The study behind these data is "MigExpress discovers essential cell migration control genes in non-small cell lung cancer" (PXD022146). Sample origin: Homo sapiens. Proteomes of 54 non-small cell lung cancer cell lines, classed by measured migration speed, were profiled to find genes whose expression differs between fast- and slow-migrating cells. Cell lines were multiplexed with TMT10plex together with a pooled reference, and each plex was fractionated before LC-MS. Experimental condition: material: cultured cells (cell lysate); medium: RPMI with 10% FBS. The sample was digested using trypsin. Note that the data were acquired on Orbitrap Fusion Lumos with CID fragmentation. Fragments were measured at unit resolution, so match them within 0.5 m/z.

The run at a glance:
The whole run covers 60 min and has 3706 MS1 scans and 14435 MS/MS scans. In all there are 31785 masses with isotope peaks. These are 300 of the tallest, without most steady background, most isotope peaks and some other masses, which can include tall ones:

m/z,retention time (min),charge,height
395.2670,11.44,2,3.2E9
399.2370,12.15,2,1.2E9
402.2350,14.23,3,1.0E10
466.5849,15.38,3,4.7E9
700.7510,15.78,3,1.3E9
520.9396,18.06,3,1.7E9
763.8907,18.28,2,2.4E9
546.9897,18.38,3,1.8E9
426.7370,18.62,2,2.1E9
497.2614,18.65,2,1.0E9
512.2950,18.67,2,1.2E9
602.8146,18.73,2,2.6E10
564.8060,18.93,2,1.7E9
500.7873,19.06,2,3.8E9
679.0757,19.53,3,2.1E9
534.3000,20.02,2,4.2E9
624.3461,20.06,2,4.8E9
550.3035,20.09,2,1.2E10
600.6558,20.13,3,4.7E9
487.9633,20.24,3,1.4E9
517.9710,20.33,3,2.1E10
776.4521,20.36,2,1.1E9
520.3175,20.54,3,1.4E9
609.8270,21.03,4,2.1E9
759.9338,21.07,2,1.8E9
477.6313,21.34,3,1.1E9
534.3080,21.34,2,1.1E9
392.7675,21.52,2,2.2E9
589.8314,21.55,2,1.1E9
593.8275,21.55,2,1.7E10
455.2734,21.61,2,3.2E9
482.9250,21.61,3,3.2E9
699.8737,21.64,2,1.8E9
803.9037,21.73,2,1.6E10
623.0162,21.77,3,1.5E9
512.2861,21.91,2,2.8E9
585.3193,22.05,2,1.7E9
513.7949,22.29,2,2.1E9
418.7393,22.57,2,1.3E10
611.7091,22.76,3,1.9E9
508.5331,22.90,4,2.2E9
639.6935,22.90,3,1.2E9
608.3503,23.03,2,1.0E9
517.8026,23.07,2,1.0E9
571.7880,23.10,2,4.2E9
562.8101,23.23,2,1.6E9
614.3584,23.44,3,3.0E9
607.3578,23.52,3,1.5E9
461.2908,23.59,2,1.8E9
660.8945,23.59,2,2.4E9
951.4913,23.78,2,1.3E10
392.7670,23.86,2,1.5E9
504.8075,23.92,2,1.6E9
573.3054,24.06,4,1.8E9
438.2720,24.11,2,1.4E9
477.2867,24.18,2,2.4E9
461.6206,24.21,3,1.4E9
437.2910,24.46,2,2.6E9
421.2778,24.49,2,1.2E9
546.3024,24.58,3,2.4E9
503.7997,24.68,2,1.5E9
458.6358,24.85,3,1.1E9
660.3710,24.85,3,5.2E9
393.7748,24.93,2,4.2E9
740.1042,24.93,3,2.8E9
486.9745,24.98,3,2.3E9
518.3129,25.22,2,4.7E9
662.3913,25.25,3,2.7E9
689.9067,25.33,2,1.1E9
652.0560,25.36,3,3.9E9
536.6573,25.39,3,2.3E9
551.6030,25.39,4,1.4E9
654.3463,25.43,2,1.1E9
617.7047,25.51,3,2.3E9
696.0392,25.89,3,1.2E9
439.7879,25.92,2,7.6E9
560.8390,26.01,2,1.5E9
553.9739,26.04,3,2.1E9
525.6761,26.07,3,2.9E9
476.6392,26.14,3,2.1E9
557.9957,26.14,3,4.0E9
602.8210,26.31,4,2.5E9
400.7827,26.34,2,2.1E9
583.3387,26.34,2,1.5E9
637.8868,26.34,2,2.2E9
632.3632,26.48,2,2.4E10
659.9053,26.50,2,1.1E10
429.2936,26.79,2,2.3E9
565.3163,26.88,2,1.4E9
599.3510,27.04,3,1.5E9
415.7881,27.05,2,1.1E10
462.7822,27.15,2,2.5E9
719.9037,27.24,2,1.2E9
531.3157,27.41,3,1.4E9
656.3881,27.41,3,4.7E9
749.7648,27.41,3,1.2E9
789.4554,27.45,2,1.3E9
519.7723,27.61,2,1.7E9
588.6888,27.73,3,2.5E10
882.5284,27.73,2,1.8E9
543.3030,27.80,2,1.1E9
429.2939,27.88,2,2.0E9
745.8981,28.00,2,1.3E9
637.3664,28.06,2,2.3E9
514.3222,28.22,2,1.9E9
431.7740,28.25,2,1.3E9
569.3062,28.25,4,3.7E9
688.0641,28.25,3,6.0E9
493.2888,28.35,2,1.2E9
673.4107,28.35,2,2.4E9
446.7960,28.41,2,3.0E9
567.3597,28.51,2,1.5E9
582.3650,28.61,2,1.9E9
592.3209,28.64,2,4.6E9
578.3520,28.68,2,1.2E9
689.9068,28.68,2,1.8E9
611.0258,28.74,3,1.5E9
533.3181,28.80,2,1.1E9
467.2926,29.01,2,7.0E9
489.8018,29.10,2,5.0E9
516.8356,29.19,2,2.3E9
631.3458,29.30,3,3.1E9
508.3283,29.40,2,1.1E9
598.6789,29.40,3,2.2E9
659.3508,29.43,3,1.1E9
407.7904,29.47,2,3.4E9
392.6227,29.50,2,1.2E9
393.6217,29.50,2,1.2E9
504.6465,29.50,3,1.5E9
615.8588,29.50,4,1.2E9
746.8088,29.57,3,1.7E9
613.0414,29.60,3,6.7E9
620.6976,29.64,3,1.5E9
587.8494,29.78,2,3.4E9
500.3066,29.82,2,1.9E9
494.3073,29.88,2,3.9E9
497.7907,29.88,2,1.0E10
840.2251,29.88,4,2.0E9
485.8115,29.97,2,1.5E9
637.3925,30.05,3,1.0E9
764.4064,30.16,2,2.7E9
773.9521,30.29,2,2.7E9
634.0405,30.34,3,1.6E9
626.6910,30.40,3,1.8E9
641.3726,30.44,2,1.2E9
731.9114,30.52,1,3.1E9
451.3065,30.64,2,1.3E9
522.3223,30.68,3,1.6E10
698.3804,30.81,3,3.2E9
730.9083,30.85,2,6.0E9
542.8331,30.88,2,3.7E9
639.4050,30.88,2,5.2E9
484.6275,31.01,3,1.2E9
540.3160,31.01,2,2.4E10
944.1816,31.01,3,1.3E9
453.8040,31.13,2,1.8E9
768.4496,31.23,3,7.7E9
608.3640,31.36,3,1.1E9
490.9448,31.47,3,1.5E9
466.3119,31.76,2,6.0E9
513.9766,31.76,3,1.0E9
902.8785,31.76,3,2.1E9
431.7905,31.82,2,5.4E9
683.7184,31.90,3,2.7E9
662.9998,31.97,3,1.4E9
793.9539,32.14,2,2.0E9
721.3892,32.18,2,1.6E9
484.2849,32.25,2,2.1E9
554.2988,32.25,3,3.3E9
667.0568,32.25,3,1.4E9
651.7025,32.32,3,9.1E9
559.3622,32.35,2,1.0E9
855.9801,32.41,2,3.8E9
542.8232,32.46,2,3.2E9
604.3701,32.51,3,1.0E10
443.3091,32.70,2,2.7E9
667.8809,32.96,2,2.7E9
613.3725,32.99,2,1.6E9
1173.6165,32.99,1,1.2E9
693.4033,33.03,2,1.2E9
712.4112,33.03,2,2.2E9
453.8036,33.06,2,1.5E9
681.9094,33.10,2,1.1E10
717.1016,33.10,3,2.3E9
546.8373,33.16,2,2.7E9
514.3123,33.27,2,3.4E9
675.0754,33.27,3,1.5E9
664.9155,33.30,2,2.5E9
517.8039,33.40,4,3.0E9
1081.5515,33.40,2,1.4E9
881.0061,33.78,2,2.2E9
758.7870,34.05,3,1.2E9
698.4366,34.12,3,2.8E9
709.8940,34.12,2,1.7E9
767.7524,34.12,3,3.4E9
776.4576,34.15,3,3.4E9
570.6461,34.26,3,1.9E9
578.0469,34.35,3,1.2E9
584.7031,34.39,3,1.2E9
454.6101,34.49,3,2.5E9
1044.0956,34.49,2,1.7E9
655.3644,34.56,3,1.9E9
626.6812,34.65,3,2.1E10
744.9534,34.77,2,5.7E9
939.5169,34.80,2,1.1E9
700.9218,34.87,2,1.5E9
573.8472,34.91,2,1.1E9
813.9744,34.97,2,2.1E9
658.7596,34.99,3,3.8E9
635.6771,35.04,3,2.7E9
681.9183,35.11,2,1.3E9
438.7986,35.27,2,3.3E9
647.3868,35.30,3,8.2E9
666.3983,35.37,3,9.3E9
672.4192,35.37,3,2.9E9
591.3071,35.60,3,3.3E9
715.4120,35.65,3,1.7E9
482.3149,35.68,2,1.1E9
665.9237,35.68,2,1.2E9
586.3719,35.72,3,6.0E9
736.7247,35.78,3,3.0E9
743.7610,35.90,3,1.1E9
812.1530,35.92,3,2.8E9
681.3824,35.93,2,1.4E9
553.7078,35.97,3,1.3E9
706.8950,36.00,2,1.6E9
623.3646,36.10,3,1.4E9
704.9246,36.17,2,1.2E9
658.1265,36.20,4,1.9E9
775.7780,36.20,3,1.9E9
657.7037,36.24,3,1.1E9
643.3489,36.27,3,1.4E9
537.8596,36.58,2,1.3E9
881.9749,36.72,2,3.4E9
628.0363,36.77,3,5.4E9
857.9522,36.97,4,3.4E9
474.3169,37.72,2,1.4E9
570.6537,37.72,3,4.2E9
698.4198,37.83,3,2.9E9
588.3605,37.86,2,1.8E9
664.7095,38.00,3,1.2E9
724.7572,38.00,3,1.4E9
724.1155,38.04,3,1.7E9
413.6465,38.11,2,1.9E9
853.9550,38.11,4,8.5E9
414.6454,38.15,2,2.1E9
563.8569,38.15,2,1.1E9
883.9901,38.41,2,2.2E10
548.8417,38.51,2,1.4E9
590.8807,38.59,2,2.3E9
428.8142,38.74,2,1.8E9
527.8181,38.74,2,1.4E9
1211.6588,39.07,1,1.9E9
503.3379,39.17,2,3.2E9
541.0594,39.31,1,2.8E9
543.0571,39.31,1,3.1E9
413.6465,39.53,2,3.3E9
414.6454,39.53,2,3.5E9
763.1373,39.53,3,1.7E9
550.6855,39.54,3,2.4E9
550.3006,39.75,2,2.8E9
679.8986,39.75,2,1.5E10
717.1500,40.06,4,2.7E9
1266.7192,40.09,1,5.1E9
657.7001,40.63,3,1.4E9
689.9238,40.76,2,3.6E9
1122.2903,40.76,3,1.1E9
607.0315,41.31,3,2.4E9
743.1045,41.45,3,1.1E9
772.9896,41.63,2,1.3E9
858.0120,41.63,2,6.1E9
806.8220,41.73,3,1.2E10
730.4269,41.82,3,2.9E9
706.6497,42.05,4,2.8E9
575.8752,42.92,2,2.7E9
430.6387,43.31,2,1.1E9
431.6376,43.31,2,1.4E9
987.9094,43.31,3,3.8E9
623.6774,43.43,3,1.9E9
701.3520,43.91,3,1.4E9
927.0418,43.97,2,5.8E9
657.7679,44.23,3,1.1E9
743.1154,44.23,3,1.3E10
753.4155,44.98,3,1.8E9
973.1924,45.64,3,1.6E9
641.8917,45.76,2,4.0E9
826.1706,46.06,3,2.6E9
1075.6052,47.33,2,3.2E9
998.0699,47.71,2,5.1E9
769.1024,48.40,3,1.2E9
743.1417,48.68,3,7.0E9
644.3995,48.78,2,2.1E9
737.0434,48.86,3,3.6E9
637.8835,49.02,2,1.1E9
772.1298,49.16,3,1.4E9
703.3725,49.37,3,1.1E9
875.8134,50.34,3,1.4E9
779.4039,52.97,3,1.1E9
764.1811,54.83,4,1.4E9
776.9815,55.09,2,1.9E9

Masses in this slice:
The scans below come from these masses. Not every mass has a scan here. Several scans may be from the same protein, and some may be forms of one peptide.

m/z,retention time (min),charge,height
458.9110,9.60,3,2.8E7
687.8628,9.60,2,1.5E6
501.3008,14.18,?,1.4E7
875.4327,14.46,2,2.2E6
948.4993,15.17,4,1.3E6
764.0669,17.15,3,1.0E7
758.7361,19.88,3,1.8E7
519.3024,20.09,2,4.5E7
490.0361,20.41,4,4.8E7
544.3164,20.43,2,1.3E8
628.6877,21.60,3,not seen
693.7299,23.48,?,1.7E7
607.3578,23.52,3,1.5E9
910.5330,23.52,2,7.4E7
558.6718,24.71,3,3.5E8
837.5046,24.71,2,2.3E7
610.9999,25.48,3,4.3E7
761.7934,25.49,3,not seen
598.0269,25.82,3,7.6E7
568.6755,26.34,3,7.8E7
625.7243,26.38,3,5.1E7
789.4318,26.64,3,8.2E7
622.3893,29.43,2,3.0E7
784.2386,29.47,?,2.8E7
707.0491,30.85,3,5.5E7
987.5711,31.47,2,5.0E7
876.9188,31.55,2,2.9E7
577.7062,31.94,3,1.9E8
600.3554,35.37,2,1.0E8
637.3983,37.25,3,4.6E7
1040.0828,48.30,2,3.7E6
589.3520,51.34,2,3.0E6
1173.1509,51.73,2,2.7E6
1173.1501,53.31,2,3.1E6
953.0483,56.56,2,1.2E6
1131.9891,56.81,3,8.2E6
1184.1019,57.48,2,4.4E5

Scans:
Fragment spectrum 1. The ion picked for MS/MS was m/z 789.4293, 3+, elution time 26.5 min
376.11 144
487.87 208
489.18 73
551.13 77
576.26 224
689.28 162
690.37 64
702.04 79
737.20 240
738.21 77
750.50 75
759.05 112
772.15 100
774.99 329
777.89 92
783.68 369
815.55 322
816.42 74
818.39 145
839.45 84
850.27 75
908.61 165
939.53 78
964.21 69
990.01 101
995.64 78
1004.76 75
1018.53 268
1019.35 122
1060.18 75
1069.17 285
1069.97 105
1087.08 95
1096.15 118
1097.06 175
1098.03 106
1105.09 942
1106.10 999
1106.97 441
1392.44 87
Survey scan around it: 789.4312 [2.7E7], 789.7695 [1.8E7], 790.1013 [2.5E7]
Leading candidate: [TMT6plex]-TGYGELNGNAGEREISLK[TMT6plex] (prob. 0.99)
Protein: FMR1-interacting protein NUFIP2 (NUFIP2, Q7Z417)
Fragment assignments: 376.11 (y1), 487.87 (y6 2+), 489.18 (y2), 551.13 (b3), 576.26 (y3), 689.28 (y4), 690.37 (y4 iso1), 702.04 (y11 2+), 737.20 (b5), 738.21 (b5 iso1), 759.05 (y12 2+), 774.99 (b13 2+), 783.68 (prec-H2O 3+), 815.55 (y13 2+), 818.39 (y5), 839.45 (b14 2+), 850.27 (b6), 908.61 (y15 2+), 939.53 (b16 2+), 964.21 (b7), 990.01 (y16 2+), 1018.53 (y17 2+), 1392.44 (b12)

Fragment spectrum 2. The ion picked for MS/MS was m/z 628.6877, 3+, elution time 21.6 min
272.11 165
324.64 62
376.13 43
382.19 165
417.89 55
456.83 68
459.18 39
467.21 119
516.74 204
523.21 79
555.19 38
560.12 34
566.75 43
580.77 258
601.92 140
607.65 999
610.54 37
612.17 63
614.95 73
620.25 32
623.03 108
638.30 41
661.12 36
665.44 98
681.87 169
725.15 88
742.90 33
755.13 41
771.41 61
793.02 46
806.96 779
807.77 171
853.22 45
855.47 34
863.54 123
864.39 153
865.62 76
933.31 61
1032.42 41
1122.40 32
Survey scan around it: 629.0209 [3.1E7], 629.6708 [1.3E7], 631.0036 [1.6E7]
Leading candidate: [TMT6plex]-LGC[Carbamidomethyl]PSVEK[TMT6plex]PGEPR (prob. 0.99)
Protein: Beta/gamma crystallin domain-containing protein 2 (CRYBG2, Q8N1P7)
Fragment assignments: 272.11 (y2), 382.19 (b2-H2O), 456.83 (y6 2+), 555.19 (y5), 560.12 (b3), 623.03 (prec-H2O 3+), 665.44 (b8 2+), 771.41 (y12 2+), 806.96 (b11 2+), 855.47 (b12 2+)

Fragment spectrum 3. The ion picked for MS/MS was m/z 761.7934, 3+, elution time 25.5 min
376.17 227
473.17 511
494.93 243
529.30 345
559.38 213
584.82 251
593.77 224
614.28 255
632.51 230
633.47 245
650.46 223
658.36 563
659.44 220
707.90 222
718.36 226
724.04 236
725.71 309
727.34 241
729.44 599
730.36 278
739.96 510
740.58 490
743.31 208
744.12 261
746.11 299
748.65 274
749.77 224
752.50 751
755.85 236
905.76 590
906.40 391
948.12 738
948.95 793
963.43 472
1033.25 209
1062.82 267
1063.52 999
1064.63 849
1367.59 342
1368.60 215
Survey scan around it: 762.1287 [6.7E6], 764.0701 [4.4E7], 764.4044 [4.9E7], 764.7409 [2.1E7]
Leading candidate: [TMT6plex]-QQQILEEQGLGK[TMT6plex]PK[TMT6plex] (prob. 0.99)
Protein: Calmodulin-regulated spectrin-associated protein 1 (CAMSAP1, Q5T5Y3)
Fragment assignments: 376.17 (y1), 473.17 (y2), 529.30 (y6 2+), 593.77 (y7 2+), 614.28 (b3), 633.47 (b9-H2O 2+), 658.36 (y8 2+), 718.36 (b11-H2O 2+), 727.34 (b4 or b11 2+), 755.85 (prec-H2O 3+), 905.76 (b12 2+), 963.43 (y13 2+)

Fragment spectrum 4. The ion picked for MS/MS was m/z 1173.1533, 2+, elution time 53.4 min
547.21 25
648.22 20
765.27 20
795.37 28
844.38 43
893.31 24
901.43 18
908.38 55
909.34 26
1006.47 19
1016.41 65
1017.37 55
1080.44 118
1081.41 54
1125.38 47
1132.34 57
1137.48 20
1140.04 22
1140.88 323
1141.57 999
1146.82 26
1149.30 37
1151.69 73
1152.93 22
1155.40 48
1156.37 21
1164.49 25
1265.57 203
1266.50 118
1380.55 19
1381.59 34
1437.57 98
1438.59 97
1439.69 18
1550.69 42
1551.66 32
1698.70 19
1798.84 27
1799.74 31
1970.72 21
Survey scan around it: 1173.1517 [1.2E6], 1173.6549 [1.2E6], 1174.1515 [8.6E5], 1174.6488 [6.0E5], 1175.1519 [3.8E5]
Leading candidate: [TMT6plex]-HRLEDMEQALSPSVFK[TMT6plex] (prob. 0.70); alternatively something unlisted (prob. 0.30)
Protein: Plasma protease C1 inhibitor (SERPING1, P05155), if the peptide is right
Fragment assignments: 893.31 (y6), 1006.47 (y7), 1140.88 (b7)

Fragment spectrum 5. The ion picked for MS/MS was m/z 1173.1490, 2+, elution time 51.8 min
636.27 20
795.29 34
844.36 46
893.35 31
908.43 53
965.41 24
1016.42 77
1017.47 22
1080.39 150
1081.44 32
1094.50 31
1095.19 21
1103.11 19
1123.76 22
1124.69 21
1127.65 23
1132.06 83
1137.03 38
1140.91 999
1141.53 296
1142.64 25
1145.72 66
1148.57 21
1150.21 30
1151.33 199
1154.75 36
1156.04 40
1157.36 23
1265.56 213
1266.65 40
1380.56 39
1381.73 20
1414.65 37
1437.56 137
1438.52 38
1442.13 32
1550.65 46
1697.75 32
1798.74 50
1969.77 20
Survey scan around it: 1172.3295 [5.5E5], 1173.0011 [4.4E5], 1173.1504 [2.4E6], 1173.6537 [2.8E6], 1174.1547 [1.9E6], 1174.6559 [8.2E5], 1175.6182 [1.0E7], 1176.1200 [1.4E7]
Leading candidate: [TMT6plex]-HRLEDMEQALSPSVFK[TMT6plex] (prob. 0.35); alternatively something unlisted (prob. 0.65)
Protein: Plasma protease C1 inhibitor (SERPING1, P05155), if the peptide is right
Fragment assignments: 636.27 (b3), 893.35 (y6), 1140.91 (b7), 1969.77 (b15)

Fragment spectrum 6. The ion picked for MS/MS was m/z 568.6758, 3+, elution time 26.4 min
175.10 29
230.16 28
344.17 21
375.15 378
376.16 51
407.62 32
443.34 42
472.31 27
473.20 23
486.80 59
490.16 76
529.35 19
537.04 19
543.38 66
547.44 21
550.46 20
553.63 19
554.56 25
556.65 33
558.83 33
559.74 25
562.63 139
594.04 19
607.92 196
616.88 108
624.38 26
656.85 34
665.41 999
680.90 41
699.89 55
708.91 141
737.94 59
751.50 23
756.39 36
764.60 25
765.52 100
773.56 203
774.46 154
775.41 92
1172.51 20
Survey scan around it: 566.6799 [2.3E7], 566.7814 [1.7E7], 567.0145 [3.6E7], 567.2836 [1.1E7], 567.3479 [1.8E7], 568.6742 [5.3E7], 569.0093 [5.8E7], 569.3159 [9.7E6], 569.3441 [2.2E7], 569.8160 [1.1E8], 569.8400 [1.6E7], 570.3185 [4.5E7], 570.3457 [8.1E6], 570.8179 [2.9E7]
Leading candidate: [TMT6plex]-NLK[TMT6plex]ASLEN[Deamidated]SLR (prob. 0.99)
Protein: Keratin, type I cytoskeletal 18 (KRT18, P05783) (or a close relative)
Fragment assignments: 175.10 (y1), 344.17 (b1), 375.15 (y3), 376.16 (y3 iso1), 407.62 (b3 2+), 443.34 (b4 2+), 472.31 (y4-H2O), 486.80 (b5 2+), 490.16 (y4), 543.38 (b6 2+), 562.63 (prec-H2O 3+), 607.92 (b7 2+), 624.38 (y9 2+), 665.41 (b8 2+), 680.90 (y10 2+), 699.89 (b9-H2O 2+), 708.91 (b9 2+), 756.39 (b10-H2O 2+), 765.52 (b10 2+)

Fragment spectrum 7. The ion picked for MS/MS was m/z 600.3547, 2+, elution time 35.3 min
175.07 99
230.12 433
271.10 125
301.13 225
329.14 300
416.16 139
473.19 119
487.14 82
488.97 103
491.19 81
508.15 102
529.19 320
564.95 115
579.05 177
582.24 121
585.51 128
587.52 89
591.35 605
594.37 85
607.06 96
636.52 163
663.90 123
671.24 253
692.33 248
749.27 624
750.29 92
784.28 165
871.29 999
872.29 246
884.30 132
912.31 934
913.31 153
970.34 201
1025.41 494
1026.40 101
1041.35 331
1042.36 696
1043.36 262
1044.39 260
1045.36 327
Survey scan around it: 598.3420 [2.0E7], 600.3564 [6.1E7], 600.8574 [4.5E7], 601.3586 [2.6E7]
Leading candidate: [TMT6plex]-VSLYGYLR (prob. 0.99)
Protein: Ribosome biogenesis protein BMS1 homolog (BMS1, Q14692)
Fragment assignments: 175.07 (y1), 271.10 (y2-NH3), 301.13 (a1), 329.14 (b1), 416.16 (b2), 491.19 (y4-NH3), 508.15 (y4), 529.19 (b3), 591.35 (prec-H2O 2+), 671.24 (y5), 692.33 (b4), 749.27 (b5), 750.29 (b5 iso1), 784.28 (y6), 871.29 (y7), 872.29 (y7 iso1), 912.31 (b6), 913.31 (b6 iso1), 1025.41 (b7), 1026.40 (b7 iso1)

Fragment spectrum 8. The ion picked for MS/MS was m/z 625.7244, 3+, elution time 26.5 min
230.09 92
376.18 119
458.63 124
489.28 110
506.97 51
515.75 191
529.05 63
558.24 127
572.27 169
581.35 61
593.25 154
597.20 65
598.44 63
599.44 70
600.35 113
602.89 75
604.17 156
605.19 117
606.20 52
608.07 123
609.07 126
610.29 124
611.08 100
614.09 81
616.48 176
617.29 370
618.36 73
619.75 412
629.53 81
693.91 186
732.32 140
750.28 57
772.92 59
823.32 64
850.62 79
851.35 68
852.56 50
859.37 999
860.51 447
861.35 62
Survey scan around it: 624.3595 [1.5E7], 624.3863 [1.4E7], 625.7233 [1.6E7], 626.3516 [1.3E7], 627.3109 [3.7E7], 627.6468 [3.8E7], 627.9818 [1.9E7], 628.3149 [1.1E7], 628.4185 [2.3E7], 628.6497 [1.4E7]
Leading candidate: [TMT6plex]-TVK[TMT6plex]ENLDQLK[TMT6plex] (prob. 0.99)
Protein: Interferon-induced helicase C domain-containing protein 1 (IFIH1, Q9BYX4)
Fragment assignments: 376.18 (y1), 458.63 (b4 2+), 489.28 (y2), 515.75 (b5 2+ or y9 3+), 572.27 (b6 2+), 599.44 (y3-H2O), 600.35 (y3-NH3), 617.29 (y3), 618.36 (y3 iso1), 619.75 (prec-H2O 3+), 693.91 (b8 2+), 732.32 (y4), 750.28 (b9 2+), 772.92 (y9 2+)

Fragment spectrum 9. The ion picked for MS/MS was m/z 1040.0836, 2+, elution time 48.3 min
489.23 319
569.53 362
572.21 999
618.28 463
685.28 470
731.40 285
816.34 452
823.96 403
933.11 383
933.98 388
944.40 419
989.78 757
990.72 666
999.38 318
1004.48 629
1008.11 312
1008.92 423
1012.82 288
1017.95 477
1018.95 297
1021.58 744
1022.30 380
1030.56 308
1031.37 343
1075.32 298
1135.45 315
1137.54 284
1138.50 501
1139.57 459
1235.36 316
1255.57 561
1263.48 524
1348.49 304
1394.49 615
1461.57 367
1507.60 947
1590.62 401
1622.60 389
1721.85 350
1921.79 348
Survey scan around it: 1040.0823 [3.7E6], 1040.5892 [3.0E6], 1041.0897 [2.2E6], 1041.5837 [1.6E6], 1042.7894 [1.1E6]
Leading candidate: [TMT6plex]-QVDIMQMC[Carbamidomethyl]IIELK[TMT6plex] (prob. 0.99)
Protein: Eukaryotic elongation factor 2 kinase (EEF2K, O00418)
Fragment assignments: 489.23 (y2), 572.21 (b3), 618.28 (y3), 685.28 (b4), 731.40 (y4), 816.34 (b5), 944.40 (b6), 1004.48 (y6), 1075.32 (b7), 1135.45 (y7), 1235.36 (b8), 1263.48 (y8), 1348.49 (b9), 1394.49 (y9), 1461.57 (b10), 1507.60 (y10), 1590.62 (b11), 1622.60 (y11), 1721.85 (y12)

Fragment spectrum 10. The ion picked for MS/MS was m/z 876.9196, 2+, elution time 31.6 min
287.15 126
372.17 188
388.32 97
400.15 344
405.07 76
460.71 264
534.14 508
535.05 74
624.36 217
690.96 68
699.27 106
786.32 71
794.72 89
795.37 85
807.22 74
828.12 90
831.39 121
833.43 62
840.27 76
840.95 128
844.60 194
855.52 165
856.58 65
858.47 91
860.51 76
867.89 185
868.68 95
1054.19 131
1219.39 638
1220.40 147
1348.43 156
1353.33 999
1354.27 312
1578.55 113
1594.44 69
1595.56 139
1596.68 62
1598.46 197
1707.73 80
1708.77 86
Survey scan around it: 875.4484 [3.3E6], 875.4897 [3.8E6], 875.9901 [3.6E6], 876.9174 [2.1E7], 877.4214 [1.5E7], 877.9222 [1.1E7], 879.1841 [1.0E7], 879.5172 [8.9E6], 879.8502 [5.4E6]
Leading candidate: [TMT6plex]-GLPW[Oxidation]SC[Carbamidomethyl]SADEVMR (prob. 0.70); alternatively [TMT6plex]-GLP[Oxidation]WSC[Carbamidomethyl]SADEVMR (prob. 0.05); alternatively something unlisted (prob. 0.25)
The site of the modification is ambiguous.
Protein: Heterogeneous nuclear ribonucleoprotein H2 (HNRNPH2, P55795), if the peptide is right
Fragment assignments (first sequence): 287.15 (b1), 372.17 (a2), 400.15 (b2), 405.07 (y3), 534.14 (y4), 535.05 (y4 iso1), 699.27 (b4), 786.32 (b5), 807.22 (y7), 867.89 (prec-H2O 2+), 1054.19 (y9), 1219.39 (b9), 1220.40 (b9 iso1), 1348.43 (b10), 1353.33 (y11), 1354.27 (y11 iso1), 1578.55 (b12)

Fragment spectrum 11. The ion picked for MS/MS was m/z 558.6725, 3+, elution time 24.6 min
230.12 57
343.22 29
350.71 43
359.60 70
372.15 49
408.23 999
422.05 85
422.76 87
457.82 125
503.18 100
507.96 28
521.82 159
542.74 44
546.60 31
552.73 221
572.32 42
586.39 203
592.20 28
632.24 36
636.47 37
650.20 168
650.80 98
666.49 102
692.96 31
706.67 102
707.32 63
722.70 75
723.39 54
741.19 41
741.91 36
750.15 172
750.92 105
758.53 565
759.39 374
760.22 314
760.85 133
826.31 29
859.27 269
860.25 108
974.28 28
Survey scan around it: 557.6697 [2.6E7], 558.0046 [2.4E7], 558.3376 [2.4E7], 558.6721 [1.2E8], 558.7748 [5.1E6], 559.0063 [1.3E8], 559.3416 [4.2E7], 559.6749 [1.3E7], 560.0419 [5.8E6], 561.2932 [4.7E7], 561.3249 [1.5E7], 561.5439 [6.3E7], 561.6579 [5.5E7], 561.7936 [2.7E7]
Leading candidate: [TMT6plex]-LK[TMT6plex]DVQEQLSR (prob. 0.99)
Protein: Rho-associated protein kinase 2 (ROCK2, O75116)
Fragment assignments: 343.22 (b1), 350.71 (b2 2+), 408.23 (b3 2+), 457.82 (b4 2+), 503.18 (y4), 521.82 (b5 2+), 552.73 (prec-H2O 3+), 586.39 (b6 2+), 632.24 (y5), 650.20 (b7 2+), 666.49 (y9 2+), 706.67 (b8 2+), 750.15 (b9 2+), 859.27 (y7), 860.25 (y7 iso1), 974.28 (y8)

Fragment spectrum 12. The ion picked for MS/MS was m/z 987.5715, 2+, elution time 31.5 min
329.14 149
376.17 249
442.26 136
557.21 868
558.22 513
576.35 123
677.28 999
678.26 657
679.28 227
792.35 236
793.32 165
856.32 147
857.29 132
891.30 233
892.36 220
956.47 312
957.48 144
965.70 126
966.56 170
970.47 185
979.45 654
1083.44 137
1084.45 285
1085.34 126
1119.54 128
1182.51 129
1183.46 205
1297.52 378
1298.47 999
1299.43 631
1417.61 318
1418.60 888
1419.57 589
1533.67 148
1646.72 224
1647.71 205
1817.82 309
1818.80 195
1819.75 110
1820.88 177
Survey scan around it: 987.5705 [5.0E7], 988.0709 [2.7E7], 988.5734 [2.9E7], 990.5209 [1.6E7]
Leading candidate: [TMT6plex]-VLN[Deamidated]GNQQVVDTSLK[TMT6plex] (prob. 0.98)
Protein: FMR1-interacting protein NUFIP2 (NUFIP2, Q7Z417)
Fragment assignments: 329.14 (b1), 376.17 (y1), 442.26 (b2), 557.21 (b3), 576.35 (y3), 677.28 (y4), 792.35 (y5), 856.32 (b6), 891.30 (y6), 979.45 (prec-NH3 2+), 1083.44 (b8), 1182.51 (b9), 1297.52 (b10), 1417.61 (y11)

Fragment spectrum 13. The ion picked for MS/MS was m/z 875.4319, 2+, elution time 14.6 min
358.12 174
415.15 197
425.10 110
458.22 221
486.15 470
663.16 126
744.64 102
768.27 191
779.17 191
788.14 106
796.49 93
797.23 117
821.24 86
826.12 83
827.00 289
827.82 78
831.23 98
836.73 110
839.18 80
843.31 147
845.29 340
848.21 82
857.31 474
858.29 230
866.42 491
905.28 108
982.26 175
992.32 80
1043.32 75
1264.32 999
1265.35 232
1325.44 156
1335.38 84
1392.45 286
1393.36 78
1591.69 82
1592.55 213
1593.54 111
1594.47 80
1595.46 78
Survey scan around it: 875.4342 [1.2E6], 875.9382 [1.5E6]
Leading candidate: [TMT6plex]-QGAPGQHSGFEYSR (prob. 0.99)
Protein: Cystathionine gamma-lyase (CTH, P32929)
Fragment assignments: 358.12 (b1), 415.15 (b2), 425.10 (y3), 458.22 (a3), 486.15 (b3), 663.16 (b11 2+), 768.27 (b6), 845.29 (y7), 866.42 (prec-H2O 2+), 905.28 (b7), 982.26 (y8), 992.32 (b8), 1264.32 (y11), 1265.35 (y11 iso1), 1325.44 (b11), 1335.38 (y12), 1392.45 (y13), 1393.36 (y13 iso1)

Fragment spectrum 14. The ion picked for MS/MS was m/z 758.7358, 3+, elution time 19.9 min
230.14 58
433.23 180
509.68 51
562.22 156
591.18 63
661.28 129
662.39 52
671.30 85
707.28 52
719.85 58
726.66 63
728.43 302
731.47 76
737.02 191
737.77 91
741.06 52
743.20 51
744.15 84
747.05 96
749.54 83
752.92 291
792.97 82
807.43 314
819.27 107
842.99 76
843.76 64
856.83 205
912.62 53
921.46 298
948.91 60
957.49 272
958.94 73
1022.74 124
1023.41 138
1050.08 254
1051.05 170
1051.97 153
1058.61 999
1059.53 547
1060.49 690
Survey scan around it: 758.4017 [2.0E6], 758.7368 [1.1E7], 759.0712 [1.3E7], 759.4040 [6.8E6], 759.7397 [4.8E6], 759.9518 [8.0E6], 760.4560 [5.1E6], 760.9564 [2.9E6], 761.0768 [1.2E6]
Leading candidate: [TMT6plex]-MNNTENC[Carbamidomethyl]YK[TMT6plex]VEGK[TMT6plex] (prob. 0.99)
Protein: Gamma-tubulin complex component 3 (TUBGCP3, Q96CW5)
Fragment assignments: 433.23 (y2), 509.68 (y5 2+), 562.22 (y3), 591.18 (y6 2+), 661.28 (y4), 662.39 (y4 iso1), 671.30 (y7 2+), 728.43 (y8 2+), 752.92 (prec-H2O 3+), 792.97 (y9 2+), 807.43 (b9 2+), 819.27 (b5), 856.83 (b10 2+), 921.46 (b11 2+), 957.49 (y12 2+)

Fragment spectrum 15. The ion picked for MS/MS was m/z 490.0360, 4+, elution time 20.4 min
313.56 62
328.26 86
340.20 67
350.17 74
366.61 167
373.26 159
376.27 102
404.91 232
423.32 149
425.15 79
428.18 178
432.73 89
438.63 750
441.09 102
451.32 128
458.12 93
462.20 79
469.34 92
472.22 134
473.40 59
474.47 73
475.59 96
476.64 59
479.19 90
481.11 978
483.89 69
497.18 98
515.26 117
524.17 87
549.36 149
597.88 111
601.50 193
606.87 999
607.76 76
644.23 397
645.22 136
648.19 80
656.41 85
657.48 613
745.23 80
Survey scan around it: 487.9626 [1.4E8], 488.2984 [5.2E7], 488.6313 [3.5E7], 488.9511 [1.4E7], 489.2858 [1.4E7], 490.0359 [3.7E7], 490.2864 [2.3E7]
Leading candidate: [TMT6plex]-VVSETN[Deamidated]DTK[TMT6plex]VLRH (prob. 0.95)
Protein: Keratin, type I cytoskeletal 18 (KRT18, P05783) (or a close relative)
Fragment assignments: 425.15 (y3), 428.18 (b2), 438.63 (y9 3+), 497.18 (b3-H2O), 515.26 (b3), 524.17 (y4), 549.36 (y7 2+), 606.87 (y8 2+), 644.23 (b4), 645.22 (b4 iso1), 657.48 (y9 2+), 745.23 (b5)

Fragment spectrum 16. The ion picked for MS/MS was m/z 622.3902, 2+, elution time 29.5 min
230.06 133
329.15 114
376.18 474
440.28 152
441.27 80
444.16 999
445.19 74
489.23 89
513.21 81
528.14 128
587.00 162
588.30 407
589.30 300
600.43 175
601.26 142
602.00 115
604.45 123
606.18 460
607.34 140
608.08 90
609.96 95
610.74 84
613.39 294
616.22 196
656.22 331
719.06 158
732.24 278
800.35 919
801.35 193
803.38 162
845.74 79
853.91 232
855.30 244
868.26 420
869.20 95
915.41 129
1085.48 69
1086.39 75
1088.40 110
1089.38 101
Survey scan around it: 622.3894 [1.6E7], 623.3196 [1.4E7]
Leading candidate: [TMT6plex]-VDPDVLK[TMT6plex] (prob. 0.95)
Protein: Protein BTG3 (BTG3, Q14201)
Fragment assignments: 329.15 (b1), 376.18 (y1), 444.16 (b2), 445.19 (b2 iso1), 489.23 (y2), 513.21 (a3), 588.30 (y3), 613.39 (prec-H2O 2+), 656.22 (b4), 800.35 (y5), 801.35 (y5 iso1), 868.26 (b6), 869.20 (b6 iso1), 915.41 (y6)

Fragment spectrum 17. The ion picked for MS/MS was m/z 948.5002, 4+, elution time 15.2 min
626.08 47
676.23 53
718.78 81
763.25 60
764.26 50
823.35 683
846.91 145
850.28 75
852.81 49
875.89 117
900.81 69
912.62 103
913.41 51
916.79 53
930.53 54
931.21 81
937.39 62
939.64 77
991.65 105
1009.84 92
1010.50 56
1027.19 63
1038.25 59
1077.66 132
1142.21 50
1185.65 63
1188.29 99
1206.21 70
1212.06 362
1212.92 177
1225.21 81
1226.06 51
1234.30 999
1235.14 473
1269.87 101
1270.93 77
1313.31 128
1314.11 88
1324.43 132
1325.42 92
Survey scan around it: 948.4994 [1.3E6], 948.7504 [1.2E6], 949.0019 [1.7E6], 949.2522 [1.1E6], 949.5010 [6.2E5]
Leading candidate: [TMT6plex]-SSQGSSSSTQSAPSETASASK[TMT6plex]EK[TMT6plex]ETSAEK[TMT6plex] (prob. 0.99)
Protein: MYND-type zinc finger-containing chromatin reader ZMYND8 (ZMYND8, Q9ULU4)
Fragment assignments: 626.08 (y7 2+), 676.23 (b5), 718.78 (y14 3+), 763.25 (b6), 823.35 (y17 3+), 846.91 (y18 3+), 850.28 (b7), 875.89 (y19 3+), 912.62 (y10 2+ or y20-H2O 3+), 937.39 (b8), 991.65 (y12 2+), 1027.19 (y13 2+), 1077.66 (y14 2+), 1142.21 (y15 2+), 1185.65 (y16 2+), 1225.21 (y17-H2O 2+), 1234.30 (y17 2+), 1269.87 (y18 2+), 1313.31 (y19 2+), 1324.43 (b12), 1325.42 (b12 iso1)

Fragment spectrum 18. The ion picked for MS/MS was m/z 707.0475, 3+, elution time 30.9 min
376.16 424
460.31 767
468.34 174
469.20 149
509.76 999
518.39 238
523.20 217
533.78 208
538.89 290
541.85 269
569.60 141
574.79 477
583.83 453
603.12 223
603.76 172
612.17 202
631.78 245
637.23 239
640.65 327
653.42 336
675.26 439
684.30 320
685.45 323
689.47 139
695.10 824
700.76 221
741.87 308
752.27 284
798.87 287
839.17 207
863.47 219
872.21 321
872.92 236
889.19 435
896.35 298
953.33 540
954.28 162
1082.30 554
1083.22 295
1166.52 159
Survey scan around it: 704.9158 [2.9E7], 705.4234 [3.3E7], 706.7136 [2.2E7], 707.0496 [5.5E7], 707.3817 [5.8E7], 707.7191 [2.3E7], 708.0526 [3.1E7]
Leading candidate: SK[TMT6plex]LTFSC[Carbamidomethyl]LGGSDNFK[TMT6plex] (prob. 0.99)
Protein: Prostaglandin E synthase 3 (PTGES3, Q15185)
Fragment assignments: 376.16 (y1), 468.34 (y7-H2O 2+), 518.39 (b7-H2O 2+), 523.20 (y2), 533.78 (y8 2+), 574.79 (b8-H2O 2+), 583.83 (b8 2+), 603.12 (b9-H2O 2+), 612.17 (b9 2+), 631.78 (b10-H2O 2+), 637.23 (y3), 640.65 (b10 2+), 675.26 (b11-H2O 2+), 684.30 (b11 2+), 741.87 (b12 2+), 752.27 (y4), 798.87 (b13 2+), 863.47 (b14-H2O 2+), 872.21 (b14 2+), 896.35 (y6), 953.33 (y7), 954.28 (y7 iso1), 1166.52 (b8)

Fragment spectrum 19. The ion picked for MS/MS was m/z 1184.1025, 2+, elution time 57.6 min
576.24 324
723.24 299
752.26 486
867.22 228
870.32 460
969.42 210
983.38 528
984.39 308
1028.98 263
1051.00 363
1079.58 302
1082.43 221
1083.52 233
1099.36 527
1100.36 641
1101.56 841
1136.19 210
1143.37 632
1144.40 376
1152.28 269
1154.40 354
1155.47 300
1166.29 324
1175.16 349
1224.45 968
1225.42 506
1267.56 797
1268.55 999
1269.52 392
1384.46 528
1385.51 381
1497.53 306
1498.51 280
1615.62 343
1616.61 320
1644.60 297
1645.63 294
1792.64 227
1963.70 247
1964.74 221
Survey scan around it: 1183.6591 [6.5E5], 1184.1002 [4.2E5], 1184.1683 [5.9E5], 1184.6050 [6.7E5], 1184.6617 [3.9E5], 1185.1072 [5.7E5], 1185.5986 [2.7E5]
Leading candidate: [TMT6plex]-FAQFFLC[Carbamidomethyl]PLFDESC[Carbamidomethyl]K[TMT6plex] (prob. 0.99)
Protein: Insulin-degrading enzyme (IDE, P14735)
Fragment assignments: 576.24 (b3), 723.24 (b4), 752.26 (y4), 867.22 (y5), 870.32 (b5), 983.38 (b6), 984.39 (b6 iso1), 1143.37 (b7), 1144.40 (b7 iso1), 1175.16 (prec-H2O 2+), 1224.45 (y8), 1225.42 (y8 iso1), 1384.46 (y9), 1385.51 (y9 iso1), 1497.53 (y10), 1498.51 (y10 iso1), 1615.62 (b11), 1616.61 (b11 iso1), 1644.60 (y11), 1645.63 (y11 iso1), 1963.70 (a14)

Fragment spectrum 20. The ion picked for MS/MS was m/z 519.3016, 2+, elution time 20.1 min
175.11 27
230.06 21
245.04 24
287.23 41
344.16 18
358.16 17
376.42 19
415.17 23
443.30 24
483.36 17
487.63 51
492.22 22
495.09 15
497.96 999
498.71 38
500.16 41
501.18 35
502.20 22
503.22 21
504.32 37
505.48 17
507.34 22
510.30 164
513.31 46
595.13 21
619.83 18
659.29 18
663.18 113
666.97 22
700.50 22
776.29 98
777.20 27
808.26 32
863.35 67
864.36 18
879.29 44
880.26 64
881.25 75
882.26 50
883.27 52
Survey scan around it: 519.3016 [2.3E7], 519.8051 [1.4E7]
Leading candidate: [TMT6plex]-GGVGYLSR (prob. 0.99)
Protein: PHD finger protein 1 (PHF1, O43189)
Fragment assignments: 175.11 (y1), 245.04 (y2-NH3), 287.23 (b1), 415.17 (a3), 443.30 (b3), 500.16 (b4), 510.30 (prec-H2O 2+), 595.13 (y5), 663.18 (b5), 776.29 (b6), 777.20 (b6 iso1), 863.35 (b7), 864.36 (b7 iso1)

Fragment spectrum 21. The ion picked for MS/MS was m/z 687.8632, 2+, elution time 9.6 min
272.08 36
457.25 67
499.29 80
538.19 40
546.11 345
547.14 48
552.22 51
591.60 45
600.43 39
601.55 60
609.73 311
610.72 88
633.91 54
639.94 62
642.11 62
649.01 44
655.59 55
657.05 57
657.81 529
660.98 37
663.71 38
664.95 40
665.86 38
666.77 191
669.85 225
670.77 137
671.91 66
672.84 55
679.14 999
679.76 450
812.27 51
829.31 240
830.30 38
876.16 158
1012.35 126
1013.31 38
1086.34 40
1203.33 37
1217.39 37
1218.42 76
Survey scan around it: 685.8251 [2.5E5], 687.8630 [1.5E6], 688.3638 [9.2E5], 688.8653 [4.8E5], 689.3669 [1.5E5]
Leading candidate: [TMT6plex]-IRGGSEGGC[Carbamidomethyl]PR (prob. 0.90)
Protein: Stromal cell-derived factor 2-like protein 1 (SDF2L1, Q9HCN8)
Fragment assignments: 272.08 (y2), 499.29 (b2), 538.19 (b3-H2O), 546.11 (y5), 547.14 (y5 iso1), 657.05 (y6-H2O), 679.14 (prec-H2O 2+), 679.76 (prec-NH3 2+), 812.27 (b6-NH3), 829.31 (b6), 830.30 (b6 iso1), 876.16 (y9), 1086.34 (b9-NH3)

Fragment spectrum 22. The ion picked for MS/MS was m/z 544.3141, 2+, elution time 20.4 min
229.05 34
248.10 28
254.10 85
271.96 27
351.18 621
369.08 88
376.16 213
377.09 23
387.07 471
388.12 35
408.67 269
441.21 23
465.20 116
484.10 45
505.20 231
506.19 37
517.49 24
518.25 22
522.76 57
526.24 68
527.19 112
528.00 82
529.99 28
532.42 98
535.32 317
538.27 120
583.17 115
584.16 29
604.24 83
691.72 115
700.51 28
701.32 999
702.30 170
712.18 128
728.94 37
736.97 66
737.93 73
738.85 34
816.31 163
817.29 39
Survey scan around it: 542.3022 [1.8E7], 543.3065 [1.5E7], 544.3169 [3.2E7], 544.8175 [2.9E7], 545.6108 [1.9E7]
Leading candidate: unassigned

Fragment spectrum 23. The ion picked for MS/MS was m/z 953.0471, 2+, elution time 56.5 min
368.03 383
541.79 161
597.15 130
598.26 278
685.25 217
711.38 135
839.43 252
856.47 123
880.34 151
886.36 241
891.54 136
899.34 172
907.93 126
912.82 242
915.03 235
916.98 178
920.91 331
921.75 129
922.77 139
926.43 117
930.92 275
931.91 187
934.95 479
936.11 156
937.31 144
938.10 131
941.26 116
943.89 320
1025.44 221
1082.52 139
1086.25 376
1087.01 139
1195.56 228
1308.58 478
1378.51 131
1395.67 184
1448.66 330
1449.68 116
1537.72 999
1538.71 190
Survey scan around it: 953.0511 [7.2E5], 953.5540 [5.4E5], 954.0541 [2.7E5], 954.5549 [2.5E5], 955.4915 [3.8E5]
Leading candidate: [TMT6plex]-ALLALQWGLLSAAPHD (prob. 0.99)
Protein: Isoform 2 of Hydroxyacylglutathione hydrolase-like protein (HAGHL, Q6PII5-2)
Fragment assignments: 368.03 (y3), 597.15 (y6), 598.26 (b4), 711.38 (b5), 839.43 (b6), 880.34 (y9), 886.36 (b15 2+), 943.89 (prec-H2O 2+), 1025.44 (b7), 1082.52 (b8), 1195.56 (b9), 1308.58 (b10), 1378.51 (y13), 1395.67 (b11), 1448.66 (b12-H2O), 1537.72 (b13), 1538.71 (b13 iso1)

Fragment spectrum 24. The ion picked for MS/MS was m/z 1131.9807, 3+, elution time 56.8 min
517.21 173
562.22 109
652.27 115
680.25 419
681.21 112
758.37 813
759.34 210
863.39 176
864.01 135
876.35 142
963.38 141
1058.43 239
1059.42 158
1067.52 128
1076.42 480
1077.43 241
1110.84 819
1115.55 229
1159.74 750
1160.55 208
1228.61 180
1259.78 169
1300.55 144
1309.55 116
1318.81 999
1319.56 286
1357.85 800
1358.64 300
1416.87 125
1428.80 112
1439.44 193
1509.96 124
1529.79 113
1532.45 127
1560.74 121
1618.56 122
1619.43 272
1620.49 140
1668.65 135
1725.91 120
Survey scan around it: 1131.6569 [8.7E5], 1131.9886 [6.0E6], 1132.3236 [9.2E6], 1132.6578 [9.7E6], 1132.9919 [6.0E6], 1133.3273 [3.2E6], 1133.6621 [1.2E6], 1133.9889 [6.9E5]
Leading candidate: [TMT6plex]-TWYPVSIPAFYNPVTSLLK[TMT6plex]PVGEK[TMT6plex] (prob. 0.90)
Protein: Ribosome biogenesis protein BMS1 homolog (BMS1, Q14692)
Fragment assignments: 517.21 (b2), 562.22 (y3), 652.27 (a3), 680.25 (b3), 681.21 (b3 iso1), 758.37 (y5), 759.34 (y5 iso1), 863.39 (y12 2+), 876.35 (b5), 963.38 (b6), 1058.43 (b7-H2O), 1059.42 (b7-H2O iso1), 1076.42 (b7), 1077.43 (b7 iso1), 1110.84 (y16 2+), 1115.55 (y6), 1159.74 (y17 2+), 1228.61 (y7), 1259.78 (y19 2+), 1309.55 (y20 2+ or b19-H2O 2+), 1318.81 (b19 2+), 1357.85 (y21 2+), 1416.87 (b21 2+), 1428.80 (y9), 1439.44 (y22 2+), 1509.96 (b23 2+), 1529.79 (y10), 1532.45 (y23 2+), 1668.65 (b12), 1725.91 (y12)

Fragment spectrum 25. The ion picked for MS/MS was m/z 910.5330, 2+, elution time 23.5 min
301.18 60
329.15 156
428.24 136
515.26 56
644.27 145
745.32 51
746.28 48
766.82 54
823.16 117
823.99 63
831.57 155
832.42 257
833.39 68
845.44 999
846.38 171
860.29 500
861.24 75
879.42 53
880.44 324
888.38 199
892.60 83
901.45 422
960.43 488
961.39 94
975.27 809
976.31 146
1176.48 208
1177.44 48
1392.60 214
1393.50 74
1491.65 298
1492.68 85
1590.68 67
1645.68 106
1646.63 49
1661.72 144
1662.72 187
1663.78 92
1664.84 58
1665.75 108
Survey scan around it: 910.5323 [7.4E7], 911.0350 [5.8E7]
Compared with scan 15, the neutral mass is about 137.06 Da lighter. Recurring here: scan 15's b2, b3, b4 and b5.
Leading candidate: [TMT6plex]-VVSETN[Deamidated]DTK[TMT6plex]VLR (prob. 0.99)
Protein: Keratin, type I cytoskeletal 18 (KRT18, P05783) (or a close relative)
Fragment assignments: 301.18 (a1), 329.15 (b1), 428.24 (b2), 515.26 (b3), 644.27 (b4), 745.32 (b5), 766.82 (b10 2+), 845.44 (y5), 846.38 (y5 iso1), 860.29 (b6), 861.24 (b6 iso1), 901.45 (prec-H2O 2+), 960.43 (y6), 961.39 (y6 iso1), 975.27 (b7), 976.31 (b7 iso1), 1176.48 (y8), 1177.44 (y8 iso1), 1392.60 (y10), 1393.50 (y10 iso1), 1491.65 (y11), 1492.68 (y11 iso1), 1645.68 (b11), 1646.63 (b11 iso1)

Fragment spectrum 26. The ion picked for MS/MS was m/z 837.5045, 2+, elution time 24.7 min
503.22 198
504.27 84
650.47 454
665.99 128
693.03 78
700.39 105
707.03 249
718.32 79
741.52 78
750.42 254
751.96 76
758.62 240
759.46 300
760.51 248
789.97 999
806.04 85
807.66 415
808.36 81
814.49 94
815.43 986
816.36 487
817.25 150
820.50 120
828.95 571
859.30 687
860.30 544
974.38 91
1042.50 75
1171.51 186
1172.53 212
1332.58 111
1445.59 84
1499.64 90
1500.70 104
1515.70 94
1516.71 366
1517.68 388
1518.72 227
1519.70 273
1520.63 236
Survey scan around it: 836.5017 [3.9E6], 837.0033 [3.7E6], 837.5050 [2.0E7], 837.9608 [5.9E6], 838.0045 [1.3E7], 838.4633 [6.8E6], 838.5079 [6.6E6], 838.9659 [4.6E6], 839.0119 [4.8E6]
The same neutral mass as scan 11, at another charge and at about the same time. Recurring here: that scan's b7 2+, b8 2+, b9 2+, y4, y7 and y8.
Leading candidate: [TMT6plex]-LK[TMT6plex]DVQEQLSR (prob. 0.99)
Protein: Rho-associated protein kinase 2 (ROCK2, O75116)
Fragment assignments: 503.22 (y4), 504.27 (y4 iso1), 650.47 (b7 2+), 700.39 (b2), 707.03 (b8 2+), 741.52 (b9-H2O 2+), 750.42 (b9 2+), 815.43 (b3), 816.36 (b3 iso1), 859.30 (y7), 974.38 (y8), 1042.50 (b5), 1171.51 (b6), 1499.64 (b9), 1500.70 (b9 iso1)

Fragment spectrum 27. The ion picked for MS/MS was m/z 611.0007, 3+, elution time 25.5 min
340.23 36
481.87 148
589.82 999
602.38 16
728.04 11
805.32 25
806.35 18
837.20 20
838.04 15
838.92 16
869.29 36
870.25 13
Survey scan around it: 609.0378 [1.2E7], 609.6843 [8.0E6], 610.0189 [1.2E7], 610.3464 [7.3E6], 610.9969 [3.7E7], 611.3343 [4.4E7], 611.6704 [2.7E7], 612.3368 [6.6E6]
Leading candidate: [TMT6plex]-M[Oxidation]YSIEPADRFK[TMT6plex] (prob. 0.90)
Protein: Ubiquitin-like modifier-activating enzyme 6 (UBA6, A0AVT1)
Fragment assignments: 340.23 (y3 2+), 481.87 (y6 2+), 869.29 (b5), 870.25 (b5 iso1)

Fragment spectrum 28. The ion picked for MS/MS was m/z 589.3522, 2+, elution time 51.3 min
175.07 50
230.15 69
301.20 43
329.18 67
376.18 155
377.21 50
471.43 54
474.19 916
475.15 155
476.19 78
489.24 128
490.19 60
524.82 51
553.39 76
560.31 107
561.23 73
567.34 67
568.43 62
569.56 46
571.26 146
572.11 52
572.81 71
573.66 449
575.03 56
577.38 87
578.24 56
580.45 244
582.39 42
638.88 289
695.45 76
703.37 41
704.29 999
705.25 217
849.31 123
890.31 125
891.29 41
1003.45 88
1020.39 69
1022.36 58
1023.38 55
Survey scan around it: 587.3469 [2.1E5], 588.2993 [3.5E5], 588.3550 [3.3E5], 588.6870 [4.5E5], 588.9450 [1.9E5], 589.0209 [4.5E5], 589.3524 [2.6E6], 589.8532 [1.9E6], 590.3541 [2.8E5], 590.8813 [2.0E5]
Leading candidate: [TMT6plex]-VFLDWLR (prob. 0.90)
Protein: Nonsense-mediated mRNA decay factor SMG5 (SMG5, Q9UPR3)
Fragment assignments: 175.07 (y1), 301.20 (a1), 329.18 (b1), 474.19 (y3), 475.15 (y3 iso1), 476.19 (b2), 571.26 (b3-H2O), 580.45 (prec-H2O 2+), 704.29 (b4), 705.25 (b4 iso1), 849.31 (y6), 890.31 (b5), 891.29 (b5 iso1), 1003.45 (b6)

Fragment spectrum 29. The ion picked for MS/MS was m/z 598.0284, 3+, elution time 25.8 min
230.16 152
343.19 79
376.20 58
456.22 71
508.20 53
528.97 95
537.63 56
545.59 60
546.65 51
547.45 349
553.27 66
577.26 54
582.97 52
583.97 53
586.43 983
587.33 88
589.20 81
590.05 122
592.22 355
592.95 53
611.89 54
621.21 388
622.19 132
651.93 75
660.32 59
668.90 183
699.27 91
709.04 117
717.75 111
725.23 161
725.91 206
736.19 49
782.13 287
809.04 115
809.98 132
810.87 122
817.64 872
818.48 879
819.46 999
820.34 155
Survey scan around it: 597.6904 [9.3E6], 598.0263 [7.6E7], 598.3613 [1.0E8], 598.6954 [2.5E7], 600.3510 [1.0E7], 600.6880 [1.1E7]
Leading candidate: [TMT6plex]-LLNEK[TMT6plex]DMNK[TMT6plex] (prob. 0.99)
Protein: Wings apart-like protein homolog (WAPL, Q7Z5K2)
Fragment assignments: 343.19 (b1), 376.20 (y1), 456.22 (b2), 528.97 (b5 2+), 547.45 (y5 2+), 553.27 (b3-NH3), 577.26 (b6-H2O 2+), 586.43 (b6 2+), 592.22 (prec-H2O 3+), 611.89 (y6 2+), 621.21 (y3), 622.19 (y3 iso1), 651.93 (b7 2+), 668.90 (y7 2+), 699.27 (b4), 709.04 (b8 2+), 725.91 (y8 2+), 736.19 (y4)

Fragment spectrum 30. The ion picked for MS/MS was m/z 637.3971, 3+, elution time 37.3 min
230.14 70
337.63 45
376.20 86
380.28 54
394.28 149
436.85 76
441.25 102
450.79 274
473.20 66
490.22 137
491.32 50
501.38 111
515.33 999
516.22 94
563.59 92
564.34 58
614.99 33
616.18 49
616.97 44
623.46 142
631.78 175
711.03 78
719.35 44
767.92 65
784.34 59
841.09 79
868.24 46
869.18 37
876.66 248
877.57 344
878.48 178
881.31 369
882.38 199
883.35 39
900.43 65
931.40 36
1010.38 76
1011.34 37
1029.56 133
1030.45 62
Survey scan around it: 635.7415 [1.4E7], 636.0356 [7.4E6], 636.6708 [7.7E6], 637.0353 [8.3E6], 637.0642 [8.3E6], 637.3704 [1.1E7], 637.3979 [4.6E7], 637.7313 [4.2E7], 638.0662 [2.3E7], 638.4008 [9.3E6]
Leading candidate: [TMT6plex]-SK[TMT6plex]LIEPFFNK[TMT6plex] (prob. 0.99)
Protein: Poly(A)-specific ribonuclease PARN (PARN, O95453)
Fragment assignments: 337.63 (b2 2+), 376.20 (y1), 394.28 (b3 2+), 441.25 (y5 2+), 450.79 (b4 2+), 473.20 (y2-NH3), 490.22 (y2), 491.32 (y2 iso1), 515.33 (b5 2+), 563.59 (b6 2+), 711.03 (b8 2+), 767.92 (b9 2+), 784.34 (y4), 881.31 (y5), 882.38 (y5 iso1), 900.43 (b4), 1010.38 (y6), 1011.34 (y6 iso1), 1029.56 (b5), 1030.45 (b5 iso1)

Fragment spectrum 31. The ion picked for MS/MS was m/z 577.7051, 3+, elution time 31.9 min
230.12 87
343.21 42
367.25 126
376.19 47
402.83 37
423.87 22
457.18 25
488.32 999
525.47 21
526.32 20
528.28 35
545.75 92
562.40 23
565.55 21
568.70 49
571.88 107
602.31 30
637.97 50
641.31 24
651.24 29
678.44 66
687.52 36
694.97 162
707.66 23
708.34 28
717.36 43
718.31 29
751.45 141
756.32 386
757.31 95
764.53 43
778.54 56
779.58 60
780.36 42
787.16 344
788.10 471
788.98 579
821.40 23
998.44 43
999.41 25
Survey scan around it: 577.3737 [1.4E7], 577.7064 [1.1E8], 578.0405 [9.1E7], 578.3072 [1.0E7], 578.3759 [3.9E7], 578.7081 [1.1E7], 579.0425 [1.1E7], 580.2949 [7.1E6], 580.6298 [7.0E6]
Leading candidate: [TMT6plex]-LNALDLEK[TMT6plex]K[TMT6plex] (prob. 0.99)
Protein: Eukaryotic elongation factor 2 kinase (EEF2K, O00418)
Fragment assignments: 343.21 (b1), 367.25 (y2 2+), 376.19 (y1), 457.18 (b2), 488.32 (y4 2+), 528.28 (b3), 545.75 (y5 2+), 571.88 (prec-H2O 3+), 602.31 (y6 2+), 637.97 (y7 2+), 641.31 (b4), 678.44 (b8 2+), 694.97 (y8 2+), 756.32 (b5), 757.31 (b5 iso1), 998.44 (b7), 999.41 (b7 iso1)

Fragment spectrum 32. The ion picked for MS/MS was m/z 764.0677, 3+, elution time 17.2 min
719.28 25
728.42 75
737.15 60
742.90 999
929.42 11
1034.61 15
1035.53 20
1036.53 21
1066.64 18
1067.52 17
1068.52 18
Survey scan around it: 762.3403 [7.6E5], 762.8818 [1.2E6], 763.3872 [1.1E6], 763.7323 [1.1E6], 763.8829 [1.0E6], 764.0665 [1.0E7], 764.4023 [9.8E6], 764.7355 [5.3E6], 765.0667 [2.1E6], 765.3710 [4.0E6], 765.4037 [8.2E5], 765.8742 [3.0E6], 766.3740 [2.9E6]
Leading candidate: [TMT6plex]-M[Oxidation]NNTENC[Carbamidomethyl]YK[TMT6plex]VEGK[TMT6plex] (prob. 0.60); alternatively something unlisted (prob. 0.40)
Protein: Gamma-tubulin complex component 3 (TUBGCP3, Q96CW5), if the peptide is right
Fragment assignments: 728.42 (y8 2+)

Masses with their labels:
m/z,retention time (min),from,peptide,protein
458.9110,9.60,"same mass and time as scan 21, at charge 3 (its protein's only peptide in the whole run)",[TMT6plex]-IRGGSEGGC[Carbamidomethyl]PR,SDF2L1 (rests on one peptide)
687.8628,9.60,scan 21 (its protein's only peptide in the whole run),[TMT6plex]-IRGGSEGGC[Carbamidomethyl]PR,SDF2L1 (rests on one peptide)
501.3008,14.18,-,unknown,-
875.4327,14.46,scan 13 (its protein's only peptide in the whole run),[TMT6plex]-QGAPGQHSGFEYSR,CTH (rests on one peptide)
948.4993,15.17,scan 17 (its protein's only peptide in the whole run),[TMT6plex]-SSQGSSSSTQSAPSETASASK[TMT6plex]EK[TMT6plex]ETSAEK[TMT6plex],ZMYND8 (rests on one peptide)
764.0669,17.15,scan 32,[TMT6plex]-M[Oxidation]NNTENC[Carbamidomethyl]YK[TMT6plex]VEGK[TMT6plex] (uncertain),"TUBGCP3, if the peptide is right"
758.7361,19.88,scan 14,[TMT6plex]-MNNTENC[Carbamidomethyl]YK[TMT6plex]VEGK[TMT6plex],TUBGCP3
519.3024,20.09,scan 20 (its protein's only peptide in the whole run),[TMT6plex]-GGVGYLSR,PHF1 (rests on one peptide)
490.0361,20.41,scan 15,[TMT6plex]-VVSETN[Deamidated]DTK[TMT6plex]VLRH,KRT18 (or a close relative)
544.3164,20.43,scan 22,unknown,-
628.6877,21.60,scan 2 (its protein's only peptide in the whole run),[TMT6plex]-LGC[Carbamidomethyl]PSVEK[TMT6plex]PGEPR,CRYBG2 (rests on one peptide)
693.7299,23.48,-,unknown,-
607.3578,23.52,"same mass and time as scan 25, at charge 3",[TMT6plex]-VVSETN[Deamidated]DTK[TMT6plex]VLR,KRT18 (or a close relative)
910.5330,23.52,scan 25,[TMT6plex]-VVSETN[Deamidated]DTK[TMT6plex]VLR,KRT18 (or a close relative)
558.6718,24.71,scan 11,[TMT6plex]-LK[TMT6plex]DVQEQLSR,ROCK2
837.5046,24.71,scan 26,[TMT6plex]-LK[TMT6plex]DVQEQLSR,ROCK2
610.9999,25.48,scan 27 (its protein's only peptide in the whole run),[TMT6plex]-M[Oxidation]YSIEPADRFK[TMT6plex],UBA6 (rests on one peptide)
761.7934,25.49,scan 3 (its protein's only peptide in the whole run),[TMT6plex]-QQQILEEQGLGK[TMT6plex]PK[TMT6plex],CAMSAP1 (rests on one peptide)
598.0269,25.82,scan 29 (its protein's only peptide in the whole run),[TMT6plex]-LLNEK[TMT6plex]DMNK[TMT6plex],WAPL (rests on one peptide)
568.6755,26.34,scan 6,[TMT6plex]-NLK[TMT6plex]ASLEN[Deamidated]SLR,KRT18 (or a close relative)
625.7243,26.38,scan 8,[TMT6plex]-TVK[TMT6plex]ENLDQLK[TMT6plex],IFIH1
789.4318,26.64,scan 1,[TMT6plex]-TGYGELNGNAGEREISLK[TMT6plex],NUFIP2
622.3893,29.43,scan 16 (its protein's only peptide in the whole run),[TMT6plex]-VDPDVLK[TMT6plex],BTG3 (rests on one peptide)
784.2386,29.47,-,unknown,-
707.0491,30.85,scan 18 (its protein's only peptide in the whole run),SK[TMT6plex]LTFSC[Carbamidomethyl]LGGSDNFK[TMT6plex],PTGES3 (rests on one peptide)
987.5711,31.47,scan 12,[TMT6plex]-VLN[Deamidated]GNQQVVDTSLK[TMT6plex],NUFIP2
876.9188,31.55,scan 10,[TMT6plex]-GLPW[Oxidation]SC[Carbamidomethyl]SADEVMR (uncertain),"HNRNPH2, if the peptide is right"
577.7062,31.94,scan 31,[TMT6plex]-LNALDLEK[TMT6plex]K[TMT6plex],EEF2K
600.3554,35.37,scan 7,[TMT6plex]-VSLYGYLR,BMS1
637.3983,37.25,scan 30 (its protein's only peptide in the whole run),[TMT6plex]-SK[TMT6plex]LIEPFFNK[TMT6plex],PARN (rests on one peptide)
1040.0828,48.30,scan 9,[TMT6plex]-QVDIMQMC[Carbamidomethyl]IIELK[TMT6plex],EEF2K
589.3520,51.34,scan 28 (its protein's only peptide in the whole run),[TMT6plex]-VFLDWLR,SMG5 (rests on one peptide)
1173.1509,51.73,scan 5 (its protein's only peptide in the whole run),[TMT6plex]-HRLEDMEQALSPSVFK[TMT6plex] (only a guess),"SERPING1, if the peptide is right (rests on one peptide)"
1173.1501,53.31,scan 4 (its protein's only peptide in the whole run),[TMT6plex]-HRLEDMEQALSPSVFK[TMT6plex] (uncertain),"SERPING1, if the peptide is right (rests on one peptide)"
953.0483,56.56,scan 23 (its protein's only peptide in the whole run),[TMT6plex]-ALLALQWGLLSAAPHD,HAGHL (rests on one peptide)
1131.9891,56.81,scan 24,[TMT6plex]-TWYPVSIPAFYNPVTSLLK[TMT6plex]PVGEK[TMT6plex],BMS1
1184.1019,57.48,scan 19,[TMT6plex]-FAQFFLC[Carbamidomethyl]PLFDESC[Carbamidomethyl]K[TMT6plex],IDE

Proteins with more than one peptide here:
- Scans 1 and 12: 2 peptides of FMR1-interacting protein NUFIP2 (NUFIP2, Q7Z417). These scans cover residues 92-109 and 123-136 of its 695 residues.
- Scans 6, 15 and 25: 3 peptides of Keratin, type I cytoskeletal 18 (KRT18, P05783). These scans cover residues 315-325 and 418-430 of its 430 residues.
- Scans 7 and 24: 2 peptides of Ribosome biogenesis protein BMS1 homolog (BMS1, Q14692). These scans cover residues 280-287 and 1100-1123 of its 1282 residues.
- Scans 9 and 31: 2 peptides of Eukaryotic elongation factor 2 kinase (EEF2K, O00418). These scans cover residues 206-218 and 509-517 of its 725 residues.